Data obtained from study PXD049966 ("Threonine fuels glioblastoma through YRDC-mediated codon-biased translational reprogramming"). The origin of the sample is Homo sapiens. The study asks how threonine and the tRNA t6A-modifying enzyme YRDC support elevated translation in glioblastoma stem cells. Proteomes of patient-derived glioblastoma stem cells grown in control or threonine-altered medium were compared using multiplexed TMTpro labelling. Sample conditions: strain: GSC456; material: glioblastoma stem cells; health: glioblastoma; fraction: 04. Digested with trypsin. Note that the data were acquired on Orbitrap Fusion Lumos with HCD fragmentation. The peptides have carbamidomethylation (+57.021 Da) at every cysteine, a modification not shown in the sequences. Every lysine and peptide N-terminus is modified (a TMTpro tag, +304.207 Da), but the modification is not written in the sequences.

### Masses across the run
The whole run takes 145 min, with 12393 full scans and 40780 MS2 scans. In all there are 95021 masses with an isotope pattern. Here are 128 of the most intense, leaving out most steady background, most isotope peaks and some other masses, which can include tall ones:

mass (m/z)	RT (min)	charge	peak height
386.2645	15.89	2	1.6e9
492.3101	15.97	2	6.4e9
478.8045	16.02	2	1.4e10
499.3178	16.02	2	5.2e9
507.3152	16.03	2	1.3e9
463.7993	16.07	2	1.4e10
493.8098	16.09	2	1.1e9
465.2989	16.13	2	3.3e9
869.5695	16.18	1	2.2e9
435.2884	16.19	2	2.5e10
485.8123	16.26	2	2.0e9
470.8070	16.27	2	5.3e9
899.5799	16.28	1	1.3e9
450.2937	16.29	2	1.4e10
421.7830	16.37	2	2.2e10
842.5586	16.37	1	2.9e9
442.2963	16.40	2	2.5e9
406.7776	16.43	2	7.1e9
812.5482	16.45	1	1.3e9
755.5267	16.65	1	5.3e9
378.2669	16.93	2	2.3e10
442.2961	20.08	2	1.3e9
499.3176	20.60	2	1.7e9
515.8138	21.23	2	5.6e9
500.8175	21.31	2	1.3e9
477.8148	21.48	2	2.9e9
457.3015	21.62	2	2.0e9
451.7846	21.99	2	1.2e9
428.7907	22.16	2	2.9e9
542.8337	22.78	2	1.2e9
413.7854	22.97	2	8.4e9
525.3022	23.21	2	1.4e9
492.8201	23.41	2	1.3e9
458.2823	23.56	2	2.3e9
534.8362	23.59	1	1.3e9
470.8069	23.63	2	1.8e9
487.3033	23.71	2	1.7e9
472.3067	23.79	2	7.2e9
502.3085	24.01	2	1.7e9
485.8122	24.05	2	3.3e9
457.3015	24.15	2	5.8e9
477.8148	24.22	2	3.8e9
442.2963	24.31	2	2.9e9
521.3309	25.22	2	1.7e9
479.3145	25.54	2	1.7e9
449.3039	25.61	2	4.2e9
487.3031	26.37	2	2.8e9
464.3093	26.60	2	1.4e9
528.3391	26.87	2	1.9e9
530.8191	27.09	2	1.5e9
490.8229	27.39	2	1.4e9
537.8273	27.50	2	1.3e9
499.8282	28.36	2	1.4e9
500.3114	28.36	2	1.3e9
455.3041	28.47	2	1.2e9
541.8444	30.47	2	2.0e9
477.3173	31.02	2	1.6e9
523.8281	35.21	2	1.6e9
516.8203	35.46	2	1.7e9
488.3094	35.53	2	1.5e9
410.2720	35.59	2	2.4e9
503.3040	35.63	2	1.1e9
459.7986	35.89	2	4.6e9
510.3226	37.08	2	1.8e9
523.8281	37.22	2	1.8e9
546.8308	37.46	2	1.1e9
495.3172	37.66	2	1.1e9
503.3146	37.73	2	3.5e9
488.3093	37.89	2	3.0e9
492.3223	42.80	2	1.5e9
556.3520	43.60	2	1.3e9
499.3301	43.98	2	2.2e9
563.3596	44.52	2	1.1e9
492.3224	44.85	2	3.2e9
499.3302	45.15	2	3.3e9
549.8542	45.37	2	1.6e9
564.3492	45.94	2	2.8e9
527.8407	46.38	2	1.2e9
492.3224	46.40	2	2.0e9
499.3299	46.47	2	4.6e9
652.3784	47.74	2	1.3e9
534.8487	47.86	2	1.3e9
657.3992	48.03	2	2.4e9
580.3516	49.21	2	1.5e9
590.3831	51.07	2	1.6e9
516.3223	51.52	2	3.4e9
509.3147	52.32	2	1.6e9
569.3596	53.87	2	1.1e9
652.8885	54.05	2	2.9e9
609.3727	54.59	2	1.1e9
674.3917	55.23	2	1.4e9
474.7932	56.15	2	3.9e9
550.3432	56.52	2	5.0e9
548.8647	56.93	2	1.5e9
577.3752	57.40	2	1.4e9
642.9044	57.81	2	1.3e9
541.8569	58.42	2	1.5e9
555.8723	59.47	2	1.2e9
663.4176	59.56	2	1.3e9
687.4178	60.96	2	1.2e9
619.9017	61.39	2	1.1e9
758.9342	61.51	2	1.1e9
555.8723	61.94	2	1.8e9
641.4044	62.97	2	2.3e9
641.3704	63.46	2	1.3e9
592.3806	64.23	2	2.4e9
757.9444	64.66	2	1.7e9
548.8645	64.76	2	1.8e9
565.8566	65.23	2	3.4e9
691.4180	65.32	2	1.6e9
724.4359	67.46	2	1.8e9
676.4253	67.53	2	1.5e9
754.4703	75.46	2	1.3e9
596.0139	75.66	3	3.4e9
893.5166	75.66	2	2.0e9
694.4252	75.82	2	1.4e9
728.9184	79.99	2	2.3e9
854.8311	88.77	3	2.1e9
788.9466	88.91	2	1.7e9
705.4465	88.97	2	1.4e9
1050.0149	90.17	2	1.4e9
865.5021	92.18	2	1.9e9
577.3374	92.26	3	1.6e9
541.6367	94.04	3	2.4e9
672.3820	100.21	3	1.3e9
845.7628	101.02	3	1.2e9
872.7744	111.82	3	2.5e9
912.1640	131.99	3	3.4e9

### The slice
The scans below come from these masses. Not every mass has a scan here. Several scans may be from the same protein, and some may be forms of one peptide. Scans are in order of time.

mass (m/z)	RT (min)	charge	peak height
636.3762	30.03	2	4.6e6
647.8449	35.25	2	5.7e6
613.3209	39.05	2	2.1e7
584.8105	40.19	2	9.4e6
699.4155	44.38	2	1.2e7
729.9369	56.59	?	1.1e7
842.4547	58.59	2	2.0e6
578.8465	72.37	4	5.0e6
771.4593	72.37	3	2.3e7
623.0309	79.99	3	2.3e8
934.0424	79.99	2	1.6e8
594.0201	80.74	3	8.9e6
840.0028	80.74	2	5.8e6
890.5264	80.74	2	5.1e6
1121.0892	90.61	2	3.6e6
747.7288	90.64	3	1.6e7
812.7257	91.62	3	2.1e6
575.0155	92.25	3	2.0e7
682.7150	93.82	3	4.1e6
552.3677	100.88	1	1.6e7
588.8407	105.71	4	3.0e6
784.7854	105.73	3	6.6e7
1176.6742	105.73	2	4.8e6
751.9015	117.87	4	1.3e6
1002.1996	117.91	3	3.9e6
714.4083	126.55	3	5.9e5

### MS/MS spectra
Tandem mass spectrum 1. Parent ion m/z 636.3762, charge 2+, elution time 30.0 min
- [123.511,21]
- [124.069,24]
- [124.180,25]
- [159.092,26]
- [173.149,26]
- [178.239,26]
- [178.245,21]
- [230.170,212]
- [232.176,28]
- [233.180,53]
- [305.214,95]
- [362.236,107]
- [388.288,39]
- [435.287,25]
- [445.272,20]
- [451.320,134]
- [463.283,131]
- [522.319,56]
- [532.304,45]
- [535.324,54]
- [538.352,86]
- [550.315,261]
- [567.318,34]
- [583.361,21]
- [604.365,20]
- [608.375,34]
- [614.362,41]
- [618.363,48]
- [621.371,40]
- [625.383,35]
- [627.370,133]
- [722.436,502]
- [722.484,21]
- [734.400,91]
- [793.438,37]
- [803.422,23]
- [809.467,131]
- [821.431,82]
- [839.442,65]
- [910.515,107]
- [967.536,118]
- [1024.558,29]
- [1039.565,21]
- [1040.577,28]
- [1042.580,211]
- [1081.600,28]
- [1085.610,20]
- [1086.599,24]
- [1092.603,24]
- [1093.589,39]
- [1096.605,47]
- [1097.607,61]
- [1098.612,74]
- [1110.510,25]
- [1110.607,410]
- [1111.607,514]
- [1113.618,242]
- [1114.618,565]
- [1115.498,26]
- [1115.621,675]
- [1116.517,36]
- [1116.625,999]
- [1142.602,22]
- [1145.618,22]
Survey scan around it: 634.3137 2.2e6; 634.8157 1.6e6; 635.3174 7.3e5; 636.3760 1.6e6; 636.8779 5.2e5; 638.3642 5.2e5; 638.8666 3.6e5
Sequence: GTSPSSK
Confidence: 99%
Competing matches: -
Protein: BTB/POZ domain-containing adapter for CUL3-mediated RhoA degradation protein 3 (KCTD10, Q9H3F6)
Identified fragments:
* 451.320 = y1
* 538.352 = y2
* 625.383 = y3
* 722.436 = y4
* 809.467 = y5
* 910.515 = y6
* 362.236 = b1
* 463.283 = b2
* 550.315 = b3
* 734.400 = b5
* 821.431 = b6
* 445.272 = b2-H2O
* 532.304 = b3-H2O
* 803.422 = b6-H2O
* 435.287 = a2
* 522.319 = a3
* 793.438 = a6
* 627.370 = precursor-H2O^2
* 305.214 = tag ion

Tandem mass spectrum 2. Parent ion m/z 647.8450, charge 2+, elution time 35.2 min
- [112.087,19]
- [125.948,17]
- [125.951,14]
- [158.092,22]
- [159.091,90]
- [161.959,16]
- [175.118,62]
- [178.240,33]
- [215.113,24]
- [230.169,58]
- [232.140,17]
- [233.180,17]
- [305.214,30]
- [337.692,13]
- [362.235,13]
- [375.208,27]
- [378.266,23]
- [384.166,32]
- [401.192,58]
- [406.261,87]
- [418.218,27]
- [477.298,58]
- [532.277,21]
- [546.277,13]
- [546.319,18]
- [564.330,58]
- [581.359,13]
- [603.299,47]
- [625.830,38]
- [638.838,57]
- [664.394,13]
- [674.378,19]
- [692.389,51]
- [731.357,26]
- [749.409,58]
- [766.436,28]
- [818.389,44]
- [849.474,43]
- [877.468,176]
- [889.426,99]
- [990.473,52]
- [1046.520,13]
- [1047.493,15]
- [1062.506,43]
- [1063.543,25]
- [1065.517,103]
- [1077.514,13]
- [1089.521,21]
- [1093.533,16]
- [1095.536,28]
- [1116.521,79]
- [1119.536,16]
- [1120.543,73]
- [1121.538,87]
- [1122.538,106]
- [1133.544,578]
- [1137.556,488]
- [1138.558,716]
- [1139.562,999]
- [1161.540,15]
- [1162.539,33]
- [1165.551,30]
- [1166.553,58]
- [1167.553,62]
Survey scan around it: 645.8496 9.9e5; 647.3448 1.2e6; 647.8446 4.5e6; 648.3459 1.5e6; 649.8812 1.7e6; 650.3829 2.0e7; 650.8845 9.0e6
Sequence: TASQGQWGR
Confidence: 99%
Competing matches: -
Protein: 7-dehydrocholesterol reductase (DHCR7, Q9UBM7)
Identified fragments:
* 175.118 = y1
* 232.140 = y2
* 418.218 = y3
* 546.277 = y4
* 603.299 = y5
* 731.357 = y6
* 818.389 = y7
* 889.426 = y8
* 406.261 = b1
* 477.298 = b2
* 564.330 = b3
* 692.389 = b4
* 749.409 = b5
* 877.468 = b6
* 1063.543 = b7
* 158.092 = y1-NH3
* 215.113 = y2-NH3
* 401.192 = y3-NH3
* 546.319 = b3-H2O
* 674.378 = b4-H2O
* 1046.520 = b7-NH3
* 378.266 = a1
* 664.394 = a4
* 849.474 = a6
* 638.838 = precursor-H2O^2
* 112.087 = Imm-R-NH3
* 159.091 = Imm-W
* 305.214 = tag ion

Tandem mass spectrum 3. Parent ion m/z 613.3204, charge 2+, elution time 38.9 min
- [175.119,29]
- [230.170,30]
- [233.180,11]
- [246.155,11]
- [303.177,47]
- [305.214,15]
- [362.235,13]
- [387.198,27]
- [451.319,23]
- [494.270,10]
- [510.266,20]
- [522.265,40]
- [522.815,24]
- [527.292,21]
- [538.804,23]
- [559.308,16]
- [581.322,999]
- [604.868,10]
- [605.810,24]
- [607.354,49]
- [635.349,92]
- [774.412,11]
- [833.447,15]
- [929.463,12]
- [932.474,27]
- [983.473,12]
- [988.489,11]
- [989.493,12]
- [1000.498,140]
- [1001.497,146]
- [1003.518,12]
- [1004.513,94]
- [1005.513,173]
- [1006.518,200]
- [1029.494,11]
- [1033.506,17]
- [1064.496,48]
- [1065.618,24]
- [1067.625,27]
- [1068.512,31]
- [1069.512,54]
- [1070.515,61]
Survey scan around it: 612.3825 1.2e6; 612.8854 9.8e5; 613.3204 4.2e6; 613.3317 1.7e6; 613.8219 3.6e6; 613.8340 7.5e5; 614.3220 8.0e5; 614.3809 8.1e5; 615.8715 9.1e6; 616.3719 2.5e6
Sequence: GCIPTM(+15.99)AR
Confidence: 90%
Competing matches: -
Protein: Mitochondrial 2-oxoglutarate/malate carrier protein (SLC25A11, Q02978)
Identified fragments:
* 175.119 = y1
* 246.155 = y2
* 362.235 = b1
* 522.265 = b2
* 635.349 = b3
* 833.447 = b5
* 527.292 = y5-CH4SO
* 1033.506 = b7-H2O
* 494.270 = a2
* 607.354 = a3
* 581.322 = precursor-CH4SO^2
* 305.214 = tag ion

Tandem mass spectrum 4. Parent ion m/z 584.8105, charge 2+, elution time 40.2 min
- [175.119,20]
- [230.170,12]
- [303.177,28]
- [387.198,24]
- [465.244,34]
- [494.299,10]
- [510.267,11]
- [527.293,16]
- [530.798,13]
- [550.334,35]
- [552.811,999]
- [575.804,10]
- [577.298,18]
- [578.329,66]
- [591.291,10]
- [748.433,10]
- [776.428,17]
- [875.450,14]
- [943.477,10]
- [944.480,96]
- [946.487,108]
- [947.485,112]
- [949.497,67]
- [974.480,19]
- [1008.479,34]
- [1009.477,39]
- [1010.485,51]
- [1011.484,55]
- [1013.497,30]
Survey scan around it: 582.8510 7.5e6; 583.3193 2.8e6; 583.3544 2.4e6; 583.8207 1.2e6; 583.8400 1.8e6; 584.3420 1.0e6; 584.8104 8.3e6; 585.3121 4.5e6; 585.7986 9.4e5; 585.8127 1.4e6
Relative to scan 3, the neutral mass is about 57.02 Da lighter. The peaks in common include that scan's y1. Shifted by that mass: scan 3's b2 to 465.244 (b1 here), b3 to 578.329 (b2 here), b5 to 776.428 (b4 here).
Sequence: CIPTM(+15.99)AR
Confidence: 65%
Competing matches: -
Protein: Mitochondrial 2-oxoglutarate/malate carrier protein (SLC25A11, Q02978), if the peptide is right
Identified fragments:
* 175.119 = y1
* 591.291 = y5
* 465.244 = b1
* 578.329 = b2
* 776.428 = b4
* 527.293 = y5-CH4SO
* 550.334 = a2
* 748.433 = a4
* 552.811 = precursor-CH4SO^2
* 575.804 = precursor-H2O^2

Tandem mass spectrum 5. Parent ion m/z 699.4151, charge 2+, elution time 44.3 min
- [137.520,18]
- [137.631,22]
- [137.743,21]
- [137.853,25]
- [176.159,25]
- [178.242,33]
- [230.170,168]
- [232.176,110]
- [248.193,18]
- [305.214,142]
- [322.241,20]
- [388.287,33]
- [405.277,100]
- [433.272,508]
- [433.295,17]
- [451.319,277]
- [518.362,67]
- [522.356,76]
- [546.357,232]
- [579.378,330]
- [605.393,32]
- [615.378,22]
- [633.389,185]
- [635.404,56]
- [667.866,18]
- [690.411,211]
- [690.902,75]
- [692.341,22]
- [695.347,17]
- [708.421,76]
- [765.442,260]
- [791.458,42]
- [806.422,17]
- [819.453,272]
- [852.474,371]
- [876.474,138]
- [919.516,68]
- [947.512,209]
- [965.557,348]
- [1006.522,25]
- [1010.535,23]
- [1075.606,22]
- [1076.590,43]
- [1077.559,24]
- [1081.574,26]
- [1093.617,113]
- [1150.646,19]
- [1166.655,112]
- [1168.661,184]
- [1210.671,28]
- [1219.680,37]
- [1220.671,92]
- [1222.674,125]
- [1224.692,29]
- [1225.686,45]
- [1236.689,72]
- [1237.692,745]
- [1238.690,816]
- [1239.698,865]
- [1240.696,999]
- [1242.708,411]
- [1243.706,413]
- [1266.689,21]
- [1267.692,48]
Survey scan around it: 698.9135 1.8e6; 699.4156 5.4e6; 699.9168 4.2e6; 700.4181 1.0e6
Sequence: QLSGEGAK
Confidence: 99%
Competing matches: -
Protein: Mitochondrial 2-oxoglutarate/malate carrier protein (SLC25A11, Q02978)
Identified fragments:
* 451.319 = y1
* 522.356 = y2
* 579.378 = y3
* 708.421 = y4
* 765.442 = y5
* 852.474 = y6
* 965.557 = y7
* 433.272 = b1
* 546.357 = b2
* 633.389 = b3
* 690.411 = b4
* 819.453 = b5
* 876.474 = b6
* 947.512 = b7
* 615.378 = b3-H2O
* 405.277 = a1
* 518.362 = a2
* 605.393 = a3
* 791.458 = a5
* 919.516 = a7
* 690.902 = precursor-NH3^2
* 305.214 = tag ion

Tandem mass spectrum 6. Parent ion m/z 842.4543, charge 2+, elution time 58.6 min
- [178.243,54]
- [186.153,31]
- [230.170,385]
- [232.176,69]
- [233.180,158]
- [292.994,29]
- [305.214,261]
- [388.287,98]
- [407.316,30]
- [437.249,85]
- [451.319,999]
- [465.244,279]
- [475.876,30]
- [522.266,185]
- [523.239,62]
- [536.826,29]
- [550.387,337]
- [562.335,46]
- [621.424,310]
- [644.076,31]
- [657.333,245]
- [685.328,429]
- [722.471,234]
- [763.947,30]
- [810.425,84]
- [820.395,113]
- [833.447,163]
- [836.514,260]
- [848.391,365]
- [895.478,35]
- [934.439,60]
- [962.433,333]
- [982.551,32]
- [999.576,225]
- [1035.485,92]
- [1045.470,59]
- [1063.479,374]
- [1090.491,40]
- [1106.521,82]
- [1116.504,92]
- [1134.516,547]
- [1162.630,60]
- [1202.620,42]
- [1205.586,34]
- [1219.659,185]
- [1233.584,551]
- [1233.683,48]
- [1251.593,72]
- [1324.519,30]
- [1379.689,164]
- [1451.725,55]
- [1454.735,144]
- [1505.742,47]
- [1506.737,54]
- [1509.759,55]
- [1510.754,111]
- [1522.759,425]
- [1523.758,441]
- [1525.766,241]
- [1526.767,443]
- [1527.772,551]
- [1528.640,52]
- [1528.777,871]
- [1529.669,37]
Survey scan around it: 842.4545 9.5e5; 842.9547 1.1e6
Sequence: CGYYNTAVK
Confidence: 99%
Competing matches: -
Protein: E3 ubiquitin-protein transferase MAEA (MAEA, Q7L5Y9)
Identified fragments:
* 451.319 = y1
* 550.387 = y2
* 621.424 = y3
* 722.471 = y4
* 836.514 = y5
* 999.576 = y6
* 1162.630 = y7
* 1219.659 = y8
* 465.244 = b1
* 522.266 = b2
* 685.328 = b3
* 848.391 = b4
* 962.433 = b5
* 1063.479 = b6
* 1134.516 = b7
* 1233.584 = b8
* 982.551 = y6-NH3
* 1045.470 = b6-H2O
* 1116.504 = b7-H2O
* 437.249 = a1
* 657.333 = a3
* 820.395 = a4
* 934.439 = a5
* 1035.485 = a6
* 1106.521 = a7
* 1205.586 = a8
* 833.447 = precursor-H2O^2
* 305.214 = tag ion

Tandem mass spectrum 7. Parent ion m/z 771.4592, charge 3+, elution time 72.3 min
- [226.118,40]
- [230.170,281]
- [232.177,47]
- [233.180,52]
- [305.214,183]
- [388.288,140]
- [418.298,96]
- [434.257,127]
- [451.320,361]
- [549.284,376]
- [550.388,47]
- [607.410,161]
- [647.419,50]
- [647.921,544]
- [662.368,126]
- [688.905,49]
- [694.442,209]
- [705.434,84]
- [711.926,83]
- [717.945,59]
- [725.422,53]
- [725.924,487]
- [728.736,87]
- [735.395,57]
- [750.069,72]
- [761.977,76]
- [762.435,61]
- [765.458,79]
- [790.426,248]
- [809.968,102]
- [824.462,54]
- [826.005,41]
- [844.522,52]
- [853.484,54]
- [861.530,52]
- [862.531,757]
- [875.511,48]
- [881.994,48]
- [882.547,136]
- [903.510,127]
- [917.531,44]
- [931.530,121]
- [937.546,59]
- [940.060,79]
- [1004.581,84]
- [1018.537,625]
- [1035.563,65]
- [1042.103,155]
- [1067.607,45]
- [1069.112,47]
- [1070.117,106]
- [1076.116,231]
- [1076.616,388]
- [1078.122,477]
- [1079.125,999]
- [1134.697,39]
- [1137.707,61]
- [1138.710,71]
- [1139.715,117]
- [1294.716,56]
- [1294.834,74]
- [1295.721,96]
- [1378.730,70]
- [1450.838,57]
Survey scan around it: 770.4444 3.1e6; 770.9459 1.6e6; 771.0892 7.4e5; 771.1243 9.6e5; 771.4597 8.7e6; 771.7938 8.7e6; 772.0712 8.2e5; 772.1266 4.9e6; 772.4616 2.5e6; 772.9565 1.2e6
Sequence: EDLQLDKPASGVK
Confidence: 99%
Competing matches: -
Protein: General transcription factor II-I (GTF2I, P78347)
Identified fragments:
* 451.320 = y1
* 550.388 = y2
* 607.410 = y3
* 694.442 = y4
* 862.531 = y6
* 1294.834 = y7
* 647.921 = y7^2
* 705.434 = y8^2
* 761.977 = y9^2
* 826.005 = y10^2
* 882.547 = y11^2
* 940.060 = y12^2
* 434.257 = b1
* 549.284 = b2
* 662.368 = b3
* 790.426 = b4
* 903.510 = b5
* 1018.537 = b6
* 1450.838 = b7
* 725.924 = b7^2
* 809.968 = b9^2
* 853.484 = b10^2
* 881.994 = b11^2
* 931.530 = b12^2
* 844.522 = y6-H2O
* 762.435 = a4
* 875.511 = a5
* 765.458 = precursor-H2O^3
* 305.214 = tag ion

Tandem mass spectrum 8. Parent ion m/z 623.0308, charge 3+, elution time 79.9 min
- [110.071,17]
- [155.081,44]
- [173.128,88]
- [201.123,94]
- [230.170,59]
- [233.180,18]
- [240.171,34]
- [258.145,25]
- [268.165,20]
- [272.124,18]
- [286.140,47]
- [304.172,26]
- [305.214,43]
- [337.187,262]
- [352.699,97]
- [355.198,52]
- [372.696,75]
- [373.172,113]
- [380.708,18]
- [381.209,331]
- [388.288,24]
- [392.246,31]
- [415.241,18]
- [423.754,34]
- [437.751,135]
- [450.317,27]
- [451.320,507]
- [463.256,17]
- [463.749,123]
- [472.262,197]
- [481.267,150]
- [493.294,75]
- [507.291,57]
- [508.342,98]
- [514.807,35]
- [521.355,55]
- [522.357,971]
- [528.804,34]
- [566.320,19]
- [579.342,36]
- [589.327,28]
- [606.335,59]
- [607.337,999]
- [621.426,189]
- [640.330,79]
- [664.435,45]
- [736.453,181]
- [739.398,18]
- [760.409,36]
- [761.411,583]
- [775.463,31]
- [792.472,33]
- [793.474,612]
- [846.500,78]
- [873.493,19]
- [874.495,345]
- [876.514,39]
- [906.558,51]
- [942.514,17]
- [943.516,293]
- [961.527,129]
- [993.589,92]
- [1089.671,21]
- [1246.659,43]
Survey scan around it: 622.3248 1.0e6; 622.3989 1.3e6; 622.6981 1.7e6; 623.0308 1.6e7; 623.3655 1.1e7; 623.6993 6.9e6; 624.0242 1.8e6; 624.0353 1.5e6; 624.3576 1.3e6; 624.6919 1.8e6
Sequence: STNPGISIGDVAK
Confidence: 99%
Competing matches: -
Protein: High mobility group protein B3 (HMGB3, O15347)
Identified fragments:
* 451.320 = y1
* 522.357 = y2
* 621.426 = y3
* 736.453 = y4
* 793.474 = y5
* 906.558 = y6
* 993.589 = y7
* 392.246 = b1
* 493.294 = b2
* 607.337 = b3
* 761.411 = b5
* 874.495 = b6
* 961.527 = b7
* 1246.659 = b10
* 775.463 = y5-H2O
* 589.327 = b3-H2O
* 943.516 = b7-H2O
* 579.342 = a3
* 846.500 = a6
* 155.081 = internal-PG
* 173.128 = internal-IS-CO
* 201.123 = internal-IS
* 258.145 = internal-GIS
* 268.165 = internal-PGI
* 272.124 = internal-GDV
* 286.140 = internal-IGD
* 355.198 = internal-PGIS
* 373.172 = internal-SIGD
* 305.214 = tag ion

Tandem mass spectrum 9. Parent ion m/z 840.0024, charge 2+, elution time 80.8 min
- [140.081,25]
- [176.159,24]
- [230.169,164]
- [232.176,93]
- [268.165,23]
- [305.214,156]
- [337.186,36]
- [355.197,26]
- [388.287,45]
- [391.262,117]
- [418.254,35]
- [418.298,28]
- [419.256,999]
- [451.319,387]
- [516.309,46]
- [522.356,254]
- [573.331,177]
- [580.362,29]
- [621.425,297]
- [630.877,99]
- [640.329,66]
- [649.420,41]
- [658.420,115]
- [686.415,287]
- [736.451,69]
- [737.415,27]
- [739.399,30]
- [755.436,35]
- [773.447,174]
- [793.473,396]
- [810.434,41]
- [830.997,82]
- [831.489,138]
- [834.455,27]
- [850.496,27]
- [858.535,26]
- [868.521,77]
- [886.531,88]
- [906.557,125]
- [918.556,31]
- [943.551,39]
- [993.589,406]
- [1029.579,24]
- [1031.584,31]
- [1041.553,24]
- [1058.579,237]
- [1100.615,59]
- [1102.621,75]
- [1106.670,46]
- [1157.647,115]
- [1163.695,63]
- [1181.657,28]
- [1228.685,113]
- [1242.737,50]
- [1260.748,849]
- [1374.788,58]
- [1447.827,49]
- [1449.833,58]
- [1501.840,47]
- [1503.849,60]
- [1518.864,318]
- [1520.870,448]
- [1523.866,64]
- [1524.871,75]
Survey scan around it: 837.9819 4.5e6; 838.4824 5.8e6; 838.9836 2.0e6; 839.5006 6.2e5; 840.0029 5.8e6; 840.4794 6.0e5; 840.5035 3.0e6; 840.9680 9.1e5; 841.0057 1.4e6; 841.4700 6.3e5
Relative to scan 8, this peptide measures about 188.08 Da lighter. Recurring here: scan 8's y1, y2, y3, y4, y5, y6 and y7. Shifted by that mass: that scan's b3 to 419.256 (b1 here), b5 to 573.331 (b3 here), b6 to 686.415 (b4 here), b7 to 773.447 (b5 here), b10 to 1058.579 (b8 here).
Sequence: NPGISIGDVAK
Confidence: 99%
Competing matches: -
Protein: High mobility group protein B3 (HMGB3, O15347)
Identified fragments:
* 451.319 = y1
* 522.356 = y2
* 621.425 = y3
* 736.451 = y4
* 793.473 = y5
* 906.557 = y6
* 993.589 = y7
* 1106.670 = y8
* 1163.695 = y9
* 1260.748 = y10
* 630.877 = y10^2
* 419.256 = b1
* 516.309 = b2
* 573.331 = b3
* 686.415 = b4
* 773.447 = b5
* 886.531 = b6
* 943.551 = b7
* 1058.579 = b8
* 1157.647 = b9
* 1228.685 = b10
* 1242.737 = y10-H2O
* 755.436 = b5-H2O
* 868.521 = b6-H2O
* 1041.553 = b8-NH3
* 391.262 = a1
* 658.420 = a4
* 858.535 = a6
* 830.997 = precursor-H2O^2
* 831.489 = precursor-NH3^2
* 268.165 = internal-PGI
* 355.197 = internal-PGIS
* 305.214 = tag ion

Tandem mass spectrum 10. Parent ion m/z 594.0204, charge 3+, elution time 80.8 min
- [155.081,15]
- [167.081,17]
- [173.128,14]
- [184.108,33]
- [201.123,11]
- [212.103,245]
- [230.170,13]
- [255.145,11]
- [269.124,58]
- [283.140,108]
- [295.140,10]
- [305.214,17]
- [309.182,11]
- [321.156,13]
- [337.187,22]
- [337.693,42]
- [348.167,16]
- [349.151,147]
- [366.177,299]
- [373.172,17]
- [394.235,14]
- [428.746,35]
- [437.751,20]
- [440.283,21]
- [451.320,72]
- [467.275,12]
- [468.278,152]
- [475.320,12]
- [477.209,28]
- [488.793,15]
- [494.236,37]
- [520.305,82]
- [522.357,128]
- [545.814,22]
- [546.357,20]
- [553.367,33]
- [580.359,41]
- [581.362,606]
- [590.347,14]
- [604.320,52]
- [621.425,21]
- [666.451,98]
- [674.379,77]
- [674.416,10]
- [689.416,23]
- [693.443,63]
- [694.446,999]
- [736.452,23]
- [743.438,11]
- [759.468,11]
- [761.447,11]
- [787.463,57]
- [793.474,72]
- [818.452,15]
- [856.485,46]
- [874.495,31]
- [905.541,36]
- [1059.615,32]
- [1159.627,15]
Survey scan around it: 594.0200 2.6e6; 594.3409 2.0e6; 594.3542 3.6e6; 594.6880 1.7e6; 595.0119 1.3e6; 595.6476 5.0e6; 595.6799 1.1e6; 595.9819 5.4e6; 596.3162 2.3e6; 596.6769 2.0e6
Against scan 8, this peptide measures about 87.03 Da lighter. The peaks in common include that scan's y1, y2, y3, y4 and y5. Shifted by that mass: that scan's b3 to 520.305 (b2 here), b5 to 674.379 (b4 here), b6 to 787.463 (b5 here), b7 to 874.495 (b6 here), b10 to 1159.627 (b9 here).
Sequence: TNPGISIGDVAK
Confidence: 99%
Competing matches: -
Protein: High mobility group protein B3 (HMGB3, O15347)
Identified fragments:
* 451.320 = y1
* 522.357 = y2
* 621.425 = y3
* 736.452 = y4
* 793.474 = y5
* 520.305 = b2
* 674.379 = b4
* 787.463 = b5
* 874.495 = b6
* 1159.627 = b9
* 856.485 = b6-H2O
* 759.468 = a5
* 305.214 = tag ion

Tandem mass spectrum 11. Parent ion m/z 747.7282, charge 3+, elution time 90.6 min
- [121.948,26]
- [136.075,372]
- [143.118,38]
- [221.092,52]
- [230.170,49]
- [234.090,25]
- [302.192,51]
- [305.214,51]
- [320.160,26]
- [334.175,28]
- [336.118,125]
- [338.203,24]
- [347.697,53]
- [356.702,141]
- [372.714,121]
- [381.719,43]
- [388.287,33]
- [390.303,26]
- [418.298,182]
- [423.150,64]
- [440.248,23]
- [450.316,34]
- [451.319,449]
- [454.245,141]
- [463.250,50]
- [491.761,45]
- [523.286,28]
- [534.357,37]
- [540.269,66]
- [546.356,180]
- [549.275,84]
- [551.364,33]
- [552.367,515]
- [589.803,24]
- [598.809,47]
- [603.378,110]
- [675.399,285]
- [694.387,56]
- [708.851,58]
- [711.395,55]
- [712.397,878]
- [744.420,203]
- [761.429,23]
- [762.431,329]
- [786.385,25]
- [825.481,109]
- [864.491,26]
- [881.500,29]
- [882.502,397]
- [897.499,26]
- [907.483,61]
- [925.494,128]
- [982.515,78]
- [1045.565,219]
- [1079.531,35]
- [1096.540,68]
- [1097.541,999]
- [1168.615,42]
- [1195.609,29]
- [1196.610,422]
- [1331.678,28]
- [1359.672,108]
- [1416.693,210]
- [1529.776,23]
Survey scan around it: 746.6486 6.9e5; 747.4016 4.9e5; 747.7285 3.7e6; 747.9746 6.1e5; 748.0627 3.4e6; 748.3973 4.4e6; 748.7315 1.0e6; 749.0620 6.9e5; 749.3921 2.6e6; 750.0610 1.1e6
Sequence: IQESYGDVYGICTK
Confidence: 99%
Competing matches: -
Protein: Plasma membrane calcium-transporting ATPase 1 (ATP2B1, P20020)
Identified fragments:
* 451.319 = y1
* 552.367 = y2
* 712.397 = y3
* 356.702 = y3^2
* 825.481 = y4
* 882.502 = y5
* 1045.565 = y6
* 523.286 = y6^2
* 418.298 = b1
* 546.356 = b2
* 675.399 = b3
* 762.431 = b4
* 925.494 = b5
* 982.515 = b6
* 1097.541 = b7
* 1196.610 = b8
* 1359.672 = b9
* 1416.693 = b10
* 1529.776 = b11
* 534.357 = y2-H2O
* 694.387 = y3-H2O
* 347.697 = y3-H2O^2
* 864.491 = y5-H2O
* 744.420 = b4-H2O
* 907.483 = b5-H2O
* 1079.531 = b7-H2O
* 390.303 = a1
* 897.499 = a5
* 1168.615 = a8
* 1331.678 = a9
* 221.092 = internal-YG
* 320.160 = internal-VYG
* 334.175 = internal-YGI
* 336.118 = internal-YGD
* 423.150 = internal-SYGD
* 136.075 = Imm-Y
* 305.214 = tag ion

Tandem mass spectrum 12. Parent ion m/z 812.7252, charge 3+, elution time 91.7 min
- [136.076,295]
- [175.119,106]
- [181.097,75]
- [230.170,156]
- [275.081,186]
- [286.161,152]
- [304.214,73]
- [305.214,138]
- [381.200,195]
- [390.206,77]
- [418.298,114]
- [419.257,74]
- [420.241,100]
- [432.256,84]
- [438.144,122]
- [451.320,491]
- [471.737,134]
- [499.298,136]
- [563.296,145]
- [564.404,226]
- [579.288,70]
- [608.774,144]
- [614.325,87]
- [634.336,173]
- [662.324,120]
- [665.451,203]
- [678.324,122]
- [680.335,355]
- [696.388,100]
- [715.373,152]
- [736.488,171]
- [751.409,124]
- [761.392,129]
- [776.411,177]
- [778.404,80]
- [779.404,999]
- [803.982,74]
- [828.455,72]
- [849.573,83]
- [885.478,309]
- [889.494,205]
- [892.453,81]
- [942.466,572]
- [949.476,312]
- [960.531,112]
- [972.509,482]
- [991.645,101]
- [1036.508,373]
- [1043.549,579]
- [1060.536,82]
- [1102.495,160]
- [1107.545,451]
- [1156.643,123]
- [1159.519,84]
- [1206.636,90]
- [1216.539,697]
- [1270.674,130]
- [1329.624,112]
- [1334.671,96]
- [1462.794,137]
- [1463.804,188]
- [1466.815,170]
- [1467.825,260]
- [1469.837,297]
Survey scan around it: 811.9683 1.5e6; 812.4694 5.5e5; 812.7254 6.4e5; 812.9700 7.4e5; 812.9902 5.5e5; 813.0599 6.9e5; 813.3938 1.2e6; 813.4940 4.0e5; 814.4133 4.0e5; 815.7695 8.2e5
Sequence: NCTVYCGGIASGLTDQLM(+15.99)R
Confidence: 99%
Competing matches: -
Protein: Nucleolysin TIAR (TIAL1, Q01085)
Identified fragments:
* 175.119 = y1
* 563.296 = y4
* 678.324 = y5
* 892.453 = y7
* 949.476 = y8
* 1036.508 = y9
* 1107.545 = y10
* 1334.671 = y13
* 419.257 = b1
* 579.288 = b2
* 680.335 = b3
* 779.404 = b4
* 942.466 = b5
* 1102.495 = b6
* 1159.519 = b7
* 1216.539 = b8
* 1329.624 = b9
* 499.298 = y4-CH4SO
* 614.325 = y5-CH4SO
* 715.373 = y6-CH4SO
* 828.455 = y7-CH4SO
* 885.478 = y8-CH4SO
* 972.509 = y9-CH4SO
* 1043.549 = y10-CH4SO
* 1270.674 = y13-CH4SO
* 662.324 = b3-H2O
* 761.392 = b4-H2O
* 751.409 = a4
* 275.081 = internal-CGG
* 438.144 = internal-YCGG
* 136.076 = Imm-Y
* 305.214 = tag ion

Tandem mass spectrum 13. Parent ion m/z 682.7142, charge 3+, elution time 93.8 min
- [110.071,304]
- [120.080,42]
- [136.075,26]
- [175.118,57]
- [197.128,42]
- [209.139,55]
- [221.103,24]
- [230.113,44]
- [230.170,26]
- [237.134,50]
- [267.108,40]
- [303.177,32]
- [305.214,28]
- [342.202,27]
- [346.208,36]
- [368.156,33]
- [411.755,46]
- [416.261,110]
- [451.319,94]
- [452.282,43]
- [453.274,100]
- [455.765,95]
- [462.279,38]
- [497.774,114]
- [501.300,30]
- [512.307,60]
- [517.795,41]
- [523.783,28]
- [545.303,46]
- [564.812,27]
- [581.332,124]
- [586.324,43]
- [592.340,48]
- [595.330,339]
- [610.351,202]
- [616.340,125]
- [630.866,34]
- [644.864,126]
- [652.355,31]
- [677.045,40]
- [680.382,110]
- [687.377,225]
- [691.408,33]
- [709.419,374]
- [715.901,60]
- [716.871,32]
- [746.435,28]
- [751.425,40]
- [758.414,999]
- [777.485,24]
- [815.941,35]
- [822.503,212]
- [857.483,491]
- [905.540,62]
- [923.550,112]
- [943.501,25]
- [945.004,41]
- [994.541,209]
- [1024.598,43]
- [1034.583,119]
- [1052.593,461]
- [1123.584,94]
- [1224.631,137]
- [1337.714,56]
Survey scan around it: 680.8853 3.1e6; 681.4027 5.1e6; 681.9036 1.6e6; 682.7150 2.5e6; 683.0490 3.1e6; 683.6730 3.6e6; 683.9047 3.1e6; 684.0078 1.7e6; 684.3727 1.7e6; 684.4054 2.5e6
Sequence: FGTVLTEHVAAAELGAR
Confidence: 99%
Competing matches: -
Protein: 5-hydroxymethyl-dUMP N-hydrolase (DNPH1, O43598)
Identified fragments:
* 175.118 = y1
* 303.177 = y3
* 416.261 = y4
* 545.303 = y5
* 616.340 = y6
* 687.377 = y7
* 758.414 = y8
* 857.483 = y9
* 994.541 = y10
* 497.774 = y10^2
* 1123.584 = y11
* 1224.631 = y12
* 1337.714 = y13
* 452.282 = b1
* 610.351 = b3
* 709.419 = b4
* 822.503 = b5
* 923.550 = b6
* 1052.593 = b7
* 595.330 = b8^2
* 644.864 = b9^2
* 680.382 = b10^2
* 715.901 = b11^2
* 751.425 = b12^2
* 815.941 = b13^2
* 592.340 = b3-H2O
* 691.408 = b4-H2O
* 905.540 = b6-H2O
* 1034.583 = b7-H2O
* 586.324 = b8-H2O^2
* 1024.598 = a7
* 677.045 = precursor-NH3^3
* 209.139 = internal-HV-CO
* 237.134 = internal-HV
* 267.108 = internal-EH
* 368.156 = internal-TEH
* 110.071 = Imm-H
* 120.080 = Imm-F
* 305.214 = tag ion

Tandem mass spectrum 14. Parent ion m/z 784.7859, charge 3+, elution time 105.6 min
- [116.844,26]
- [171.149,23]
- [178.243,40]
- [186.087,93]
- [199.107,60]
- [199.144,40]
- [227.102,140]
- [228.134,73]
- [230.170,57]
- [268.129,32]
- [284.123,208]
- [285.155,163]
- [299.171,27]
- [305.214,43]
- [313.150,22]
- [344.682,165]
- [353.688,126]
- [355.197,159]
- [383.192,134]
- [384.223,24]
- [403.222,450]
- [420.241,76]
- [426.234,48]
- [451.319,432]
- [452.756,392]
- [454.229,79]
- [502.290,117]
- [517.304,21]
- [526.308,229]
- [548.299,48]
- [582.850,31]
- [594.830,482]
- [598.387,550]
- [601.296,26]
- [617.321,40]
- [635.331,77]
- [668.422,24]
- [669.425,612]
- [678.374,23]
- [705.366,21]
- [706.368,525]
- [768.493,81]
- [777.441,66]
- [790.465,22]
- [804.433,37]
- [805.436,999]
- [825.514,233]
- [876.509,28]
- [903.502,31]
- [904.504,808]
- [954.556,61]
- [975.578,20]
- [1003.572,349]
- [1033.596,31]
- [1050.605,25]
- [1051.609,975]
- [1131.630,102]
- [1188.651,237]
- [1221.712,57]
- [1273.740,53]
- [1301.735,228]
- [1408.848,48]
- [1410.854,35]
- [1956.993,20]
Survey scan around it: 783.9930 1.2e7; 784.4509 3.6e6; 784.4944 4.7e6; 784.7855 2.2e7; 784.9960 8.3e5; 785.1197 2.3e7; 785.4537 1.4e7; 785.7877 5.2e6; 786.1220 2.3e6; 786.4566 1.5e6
Sequence: DQSAVVVQGLPEGVAFK
Confidence: 99%
Competing matches: -
Protein: General transcription factor II-I (GTF2I, P78347)
Identified fragments:
* 451.319 = y1
* 598.387 = y2
* 669.425 = y3
* 768.493 = y4
* 825.514 = y5
* 954.556 = y6
* 1051.609 = y7
* 526.308 = y7^2
* 582.850 = y8^2
* 1221.712 = y9
* 420.241 = b1
* 548.299 = b2
* 635.331 = b3
* 706.368 = b4
* 805.436 = b5
* 904.504 = b6
* 1003.572 = b7
* 1131.630 = b8
* 1188.651 = b9
* 1301.735 = b10
* 1033.596 = y7-H2O
* 517.304 = y7-H2O^2
* 617.321 = b3-H2O
* 678.374 = a4
* 777.441 = a5
* 876.509 = a6
* 975.578 = a7
* 1273.740 = a10
* 171.149 = internal-VV-CO
* 186.087 = internal-QG
* 199.107 = internal-PE-CO
* 199.144 = internal-VV
* 227.102 = internal-PE
* 228.134 = internal-VQ
* 284.123 = internal-PEG
* 285.155 = internal-VQG
* 299.171 = internal-QGL
* 383.192 = internal-PEGV
* 384.223 = internal-VVQG
* 454.229 = internal-PEGVA
* 601.296 = internal-PEGVAF
* 305.214 = tag ion

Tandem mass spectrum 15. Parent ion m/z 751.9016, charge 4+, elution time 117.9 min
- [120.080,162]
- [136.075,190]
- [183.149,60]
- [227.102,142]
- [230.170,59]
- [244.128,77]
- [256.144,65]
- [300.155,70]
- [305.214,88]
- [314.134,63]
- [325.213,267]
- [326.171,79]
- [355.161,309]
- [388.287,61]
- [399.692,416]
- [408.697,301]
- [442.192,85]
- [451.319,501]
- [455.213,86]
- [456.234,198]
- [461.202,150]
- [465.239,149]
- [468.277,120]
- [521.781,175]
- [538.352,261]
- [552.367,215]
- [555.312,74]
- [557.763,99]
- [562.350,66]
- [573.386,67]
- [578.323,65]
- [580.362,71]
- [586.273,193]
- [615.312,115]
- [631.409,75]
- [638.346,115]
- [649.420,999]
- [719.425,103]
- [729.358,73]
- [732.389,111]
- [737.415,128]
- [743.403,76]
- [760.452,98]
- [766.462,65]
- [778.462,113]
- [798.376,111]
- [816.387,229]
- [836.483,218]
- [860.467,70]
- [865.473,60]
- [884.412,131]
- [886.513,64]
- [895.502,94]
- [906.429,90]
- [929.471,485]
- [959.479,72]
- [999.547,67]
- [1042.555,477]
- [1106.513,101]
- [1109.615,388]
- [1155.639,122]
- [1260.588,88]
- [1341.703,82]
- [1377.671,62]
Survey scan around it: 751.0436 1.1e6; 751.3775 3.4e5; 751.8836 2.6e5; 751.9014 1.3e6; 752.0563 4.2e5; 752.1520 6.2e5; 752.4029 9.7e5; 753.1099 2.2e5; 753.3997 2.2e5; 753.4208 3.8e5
Sequence: YM(+15.99)NSLLIGELSPEQPSFEPTK
Confidence: 99%
Competing matches: -
Protein: Acyl-CoA (8-3)-desaturase (FADS1, O60427)
Identified fragments:
* 451.319 = y1
* 552.367 = y2
* 649.420 = y3
* 325.213 = y3^2
* 778.462 = y4
* 1109.615 = y7
* 555.312 = y7^2
* 732.389 = y10^2
* 468.277 = b1
* 615.312 = b2
* 729.358 = b3
* 816.387 = b4
* 929.471 = b5
* 1042.555 = b6
* 1155.639 = b7
* 1341.703 = b9
* 631.409 = y3-H2O
* 760.452 = y4-H2O
* 798.376 = b4-H2O
* 865.473 = b5-CH4SO
* 227.102 = internal-PE
* 300.155 = internal-IGE
* 314.134 = internal-SPE
* 355.161 = internal-PEQ
* 442.192 = internal-SPEQ
* 461.202 = internal-PSFE
* 120.080 = Imm-F
* 136.075 = Imm-Y
* 305.214 = tag ion

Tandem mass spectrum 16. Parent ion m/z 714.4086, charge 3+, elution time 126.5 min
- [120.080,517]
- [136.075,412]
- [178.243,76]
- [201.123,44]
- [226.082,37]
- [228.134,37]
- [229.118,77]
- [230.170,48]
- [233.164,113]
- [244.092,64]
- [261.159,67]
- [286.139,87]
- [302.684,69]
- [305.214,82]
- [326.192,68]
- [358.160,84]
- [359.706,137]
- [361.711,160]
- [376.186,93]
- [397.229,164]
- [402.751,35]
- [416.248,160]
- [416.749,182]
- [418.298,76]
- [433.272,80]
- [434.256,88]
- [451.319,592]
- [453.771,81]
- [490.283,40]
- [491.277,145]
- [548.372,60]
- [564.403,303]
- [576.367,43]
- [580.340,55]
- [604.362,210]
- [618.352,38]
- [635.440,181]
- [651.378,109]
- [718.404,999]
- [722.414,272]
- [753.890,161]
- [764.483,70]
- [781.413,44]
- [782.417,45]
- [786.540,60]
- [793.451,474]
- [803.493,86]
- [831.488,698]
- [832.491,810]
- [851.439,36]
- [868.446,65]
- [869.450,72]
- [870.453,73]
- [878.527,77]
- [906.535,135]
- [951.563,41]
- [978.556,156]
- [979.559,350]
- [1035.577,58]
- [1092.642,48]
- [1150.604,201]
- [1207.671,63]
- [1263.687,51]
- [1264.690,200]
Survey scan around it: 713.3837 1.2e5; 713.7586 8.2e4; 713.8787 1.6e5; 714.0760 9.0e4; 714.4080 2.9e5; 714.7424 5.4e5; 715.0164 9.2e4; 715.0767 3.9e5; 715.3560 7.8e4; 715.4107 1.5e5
Sequence: QFAAALEDLNEAIK
Confidence: 99%
Competing matches: -
Protein: Protein TANC2 (TANC2, Q9HCD6)
Identified fragments:
* 451.319 = y1
* 564.403 = y2
* 635.440 = y3
* 764.483 = y4
* 878.527 = y5
* 433.272 = b1
* 580.340 = b2
* 651.378 = b3
* 722.414 = b4
* 793.451 = b5
* 906.535 = b6
* 1035.577 = b7
* 1150.604 = b8
* 1263.687 = b9
* 358.160 = internal-LED
* 120.080 = Imm-F
* 305.214 = tag ion

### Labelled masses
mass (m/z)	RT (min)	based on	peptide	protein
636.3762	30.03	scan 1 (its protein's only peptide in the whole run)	GTSPSSK	KCTD10 (rests on one peptide)
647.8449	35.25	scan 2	TASQGQWGR	DHCR7
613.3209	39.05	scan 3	GCIPTM(+15.99)AR	SLC25A11
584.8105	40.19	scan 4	CIPTM(+15.99)AR (uncertain)	SLC25A11, if the peptide is right
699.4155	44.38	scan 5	QLSGEGAK	SLC25A11
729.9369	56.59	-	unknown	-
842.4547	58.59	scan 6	CGYYNTAVK	MAEA
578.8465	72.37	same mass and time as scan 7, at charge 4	EDLQLDKPASGVK	GTF2I
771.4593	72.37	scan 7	EDLQLDKPASGVK	GTF2I
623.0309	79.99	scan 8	STNPGISIGDVAK	HMGB3
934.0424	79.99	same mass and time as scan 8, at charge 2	STNPGISIGDVAK	HMGB3
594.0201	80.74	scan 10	TNPGISIGDVAK	HMGB3
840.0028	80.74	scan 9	NPGISIGDVAK	HMGB3
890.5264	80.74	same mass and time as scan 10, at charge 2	TNPGISIGDVAK	HMGB3
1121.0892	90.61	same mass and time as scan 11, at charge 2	IQESYGDVYGICTK	ATP2B1
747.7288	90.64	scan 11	IQESYGDVYGICTK	ATP2B1
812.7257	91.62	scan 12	NCTVYCGGIASGLTDQLM(+15.99)R	TIAL1
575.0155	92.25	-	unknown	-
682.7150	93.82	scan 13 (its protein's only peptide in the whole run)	FGTVLTEHVAAAELGAR	DNPH1 (rests on one peptide)
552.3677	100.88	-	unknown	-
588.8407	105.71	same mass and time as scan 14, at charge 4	DQSAVVVQGLPEGVAFK	GTF2I
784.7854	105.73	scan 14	DQSAVVVQGLPEGVAFK	GTF2I
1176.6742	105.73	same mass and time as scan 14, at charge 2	DQSAVVVQGLPEGVAFK	GTF2I
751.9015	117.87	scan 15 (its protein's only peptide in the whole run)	YM(+15.99)NSLLIGELSPEQPSFEPTK	FADS1 (rests on one peptide)
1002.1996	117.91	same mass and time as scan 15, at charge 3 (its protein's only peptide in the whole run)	YM(+15.99)NSLLIGELSPEQPSFEPTK	FADS1 (rests on one peptide)
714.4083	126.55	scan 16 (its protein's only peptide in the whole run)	QFAAALEDLNEAIK	TANC2 (rests on one peptide)

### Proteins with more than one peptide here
- Scans 3 and 5: 2 peptides of Mitochondrial 2-oxoglutarate/malate carrier protein (SLC25A11, Q02978). These scans cover residues 50-57 and 183-190 of its 314 residues. Scan 4 may belong here too.
- Scans 7 and 14: 2 peptides of General transcription factor II-I (GTF2I, P78347). These scans cover residues 144-160 and 444-456 of its 998 residues.
- Scans 8, 9 and 10: 3 peptides of High mobility group protein B3 (HMGB3, O15347). These scans cover residues 113-125 of its 200 residues.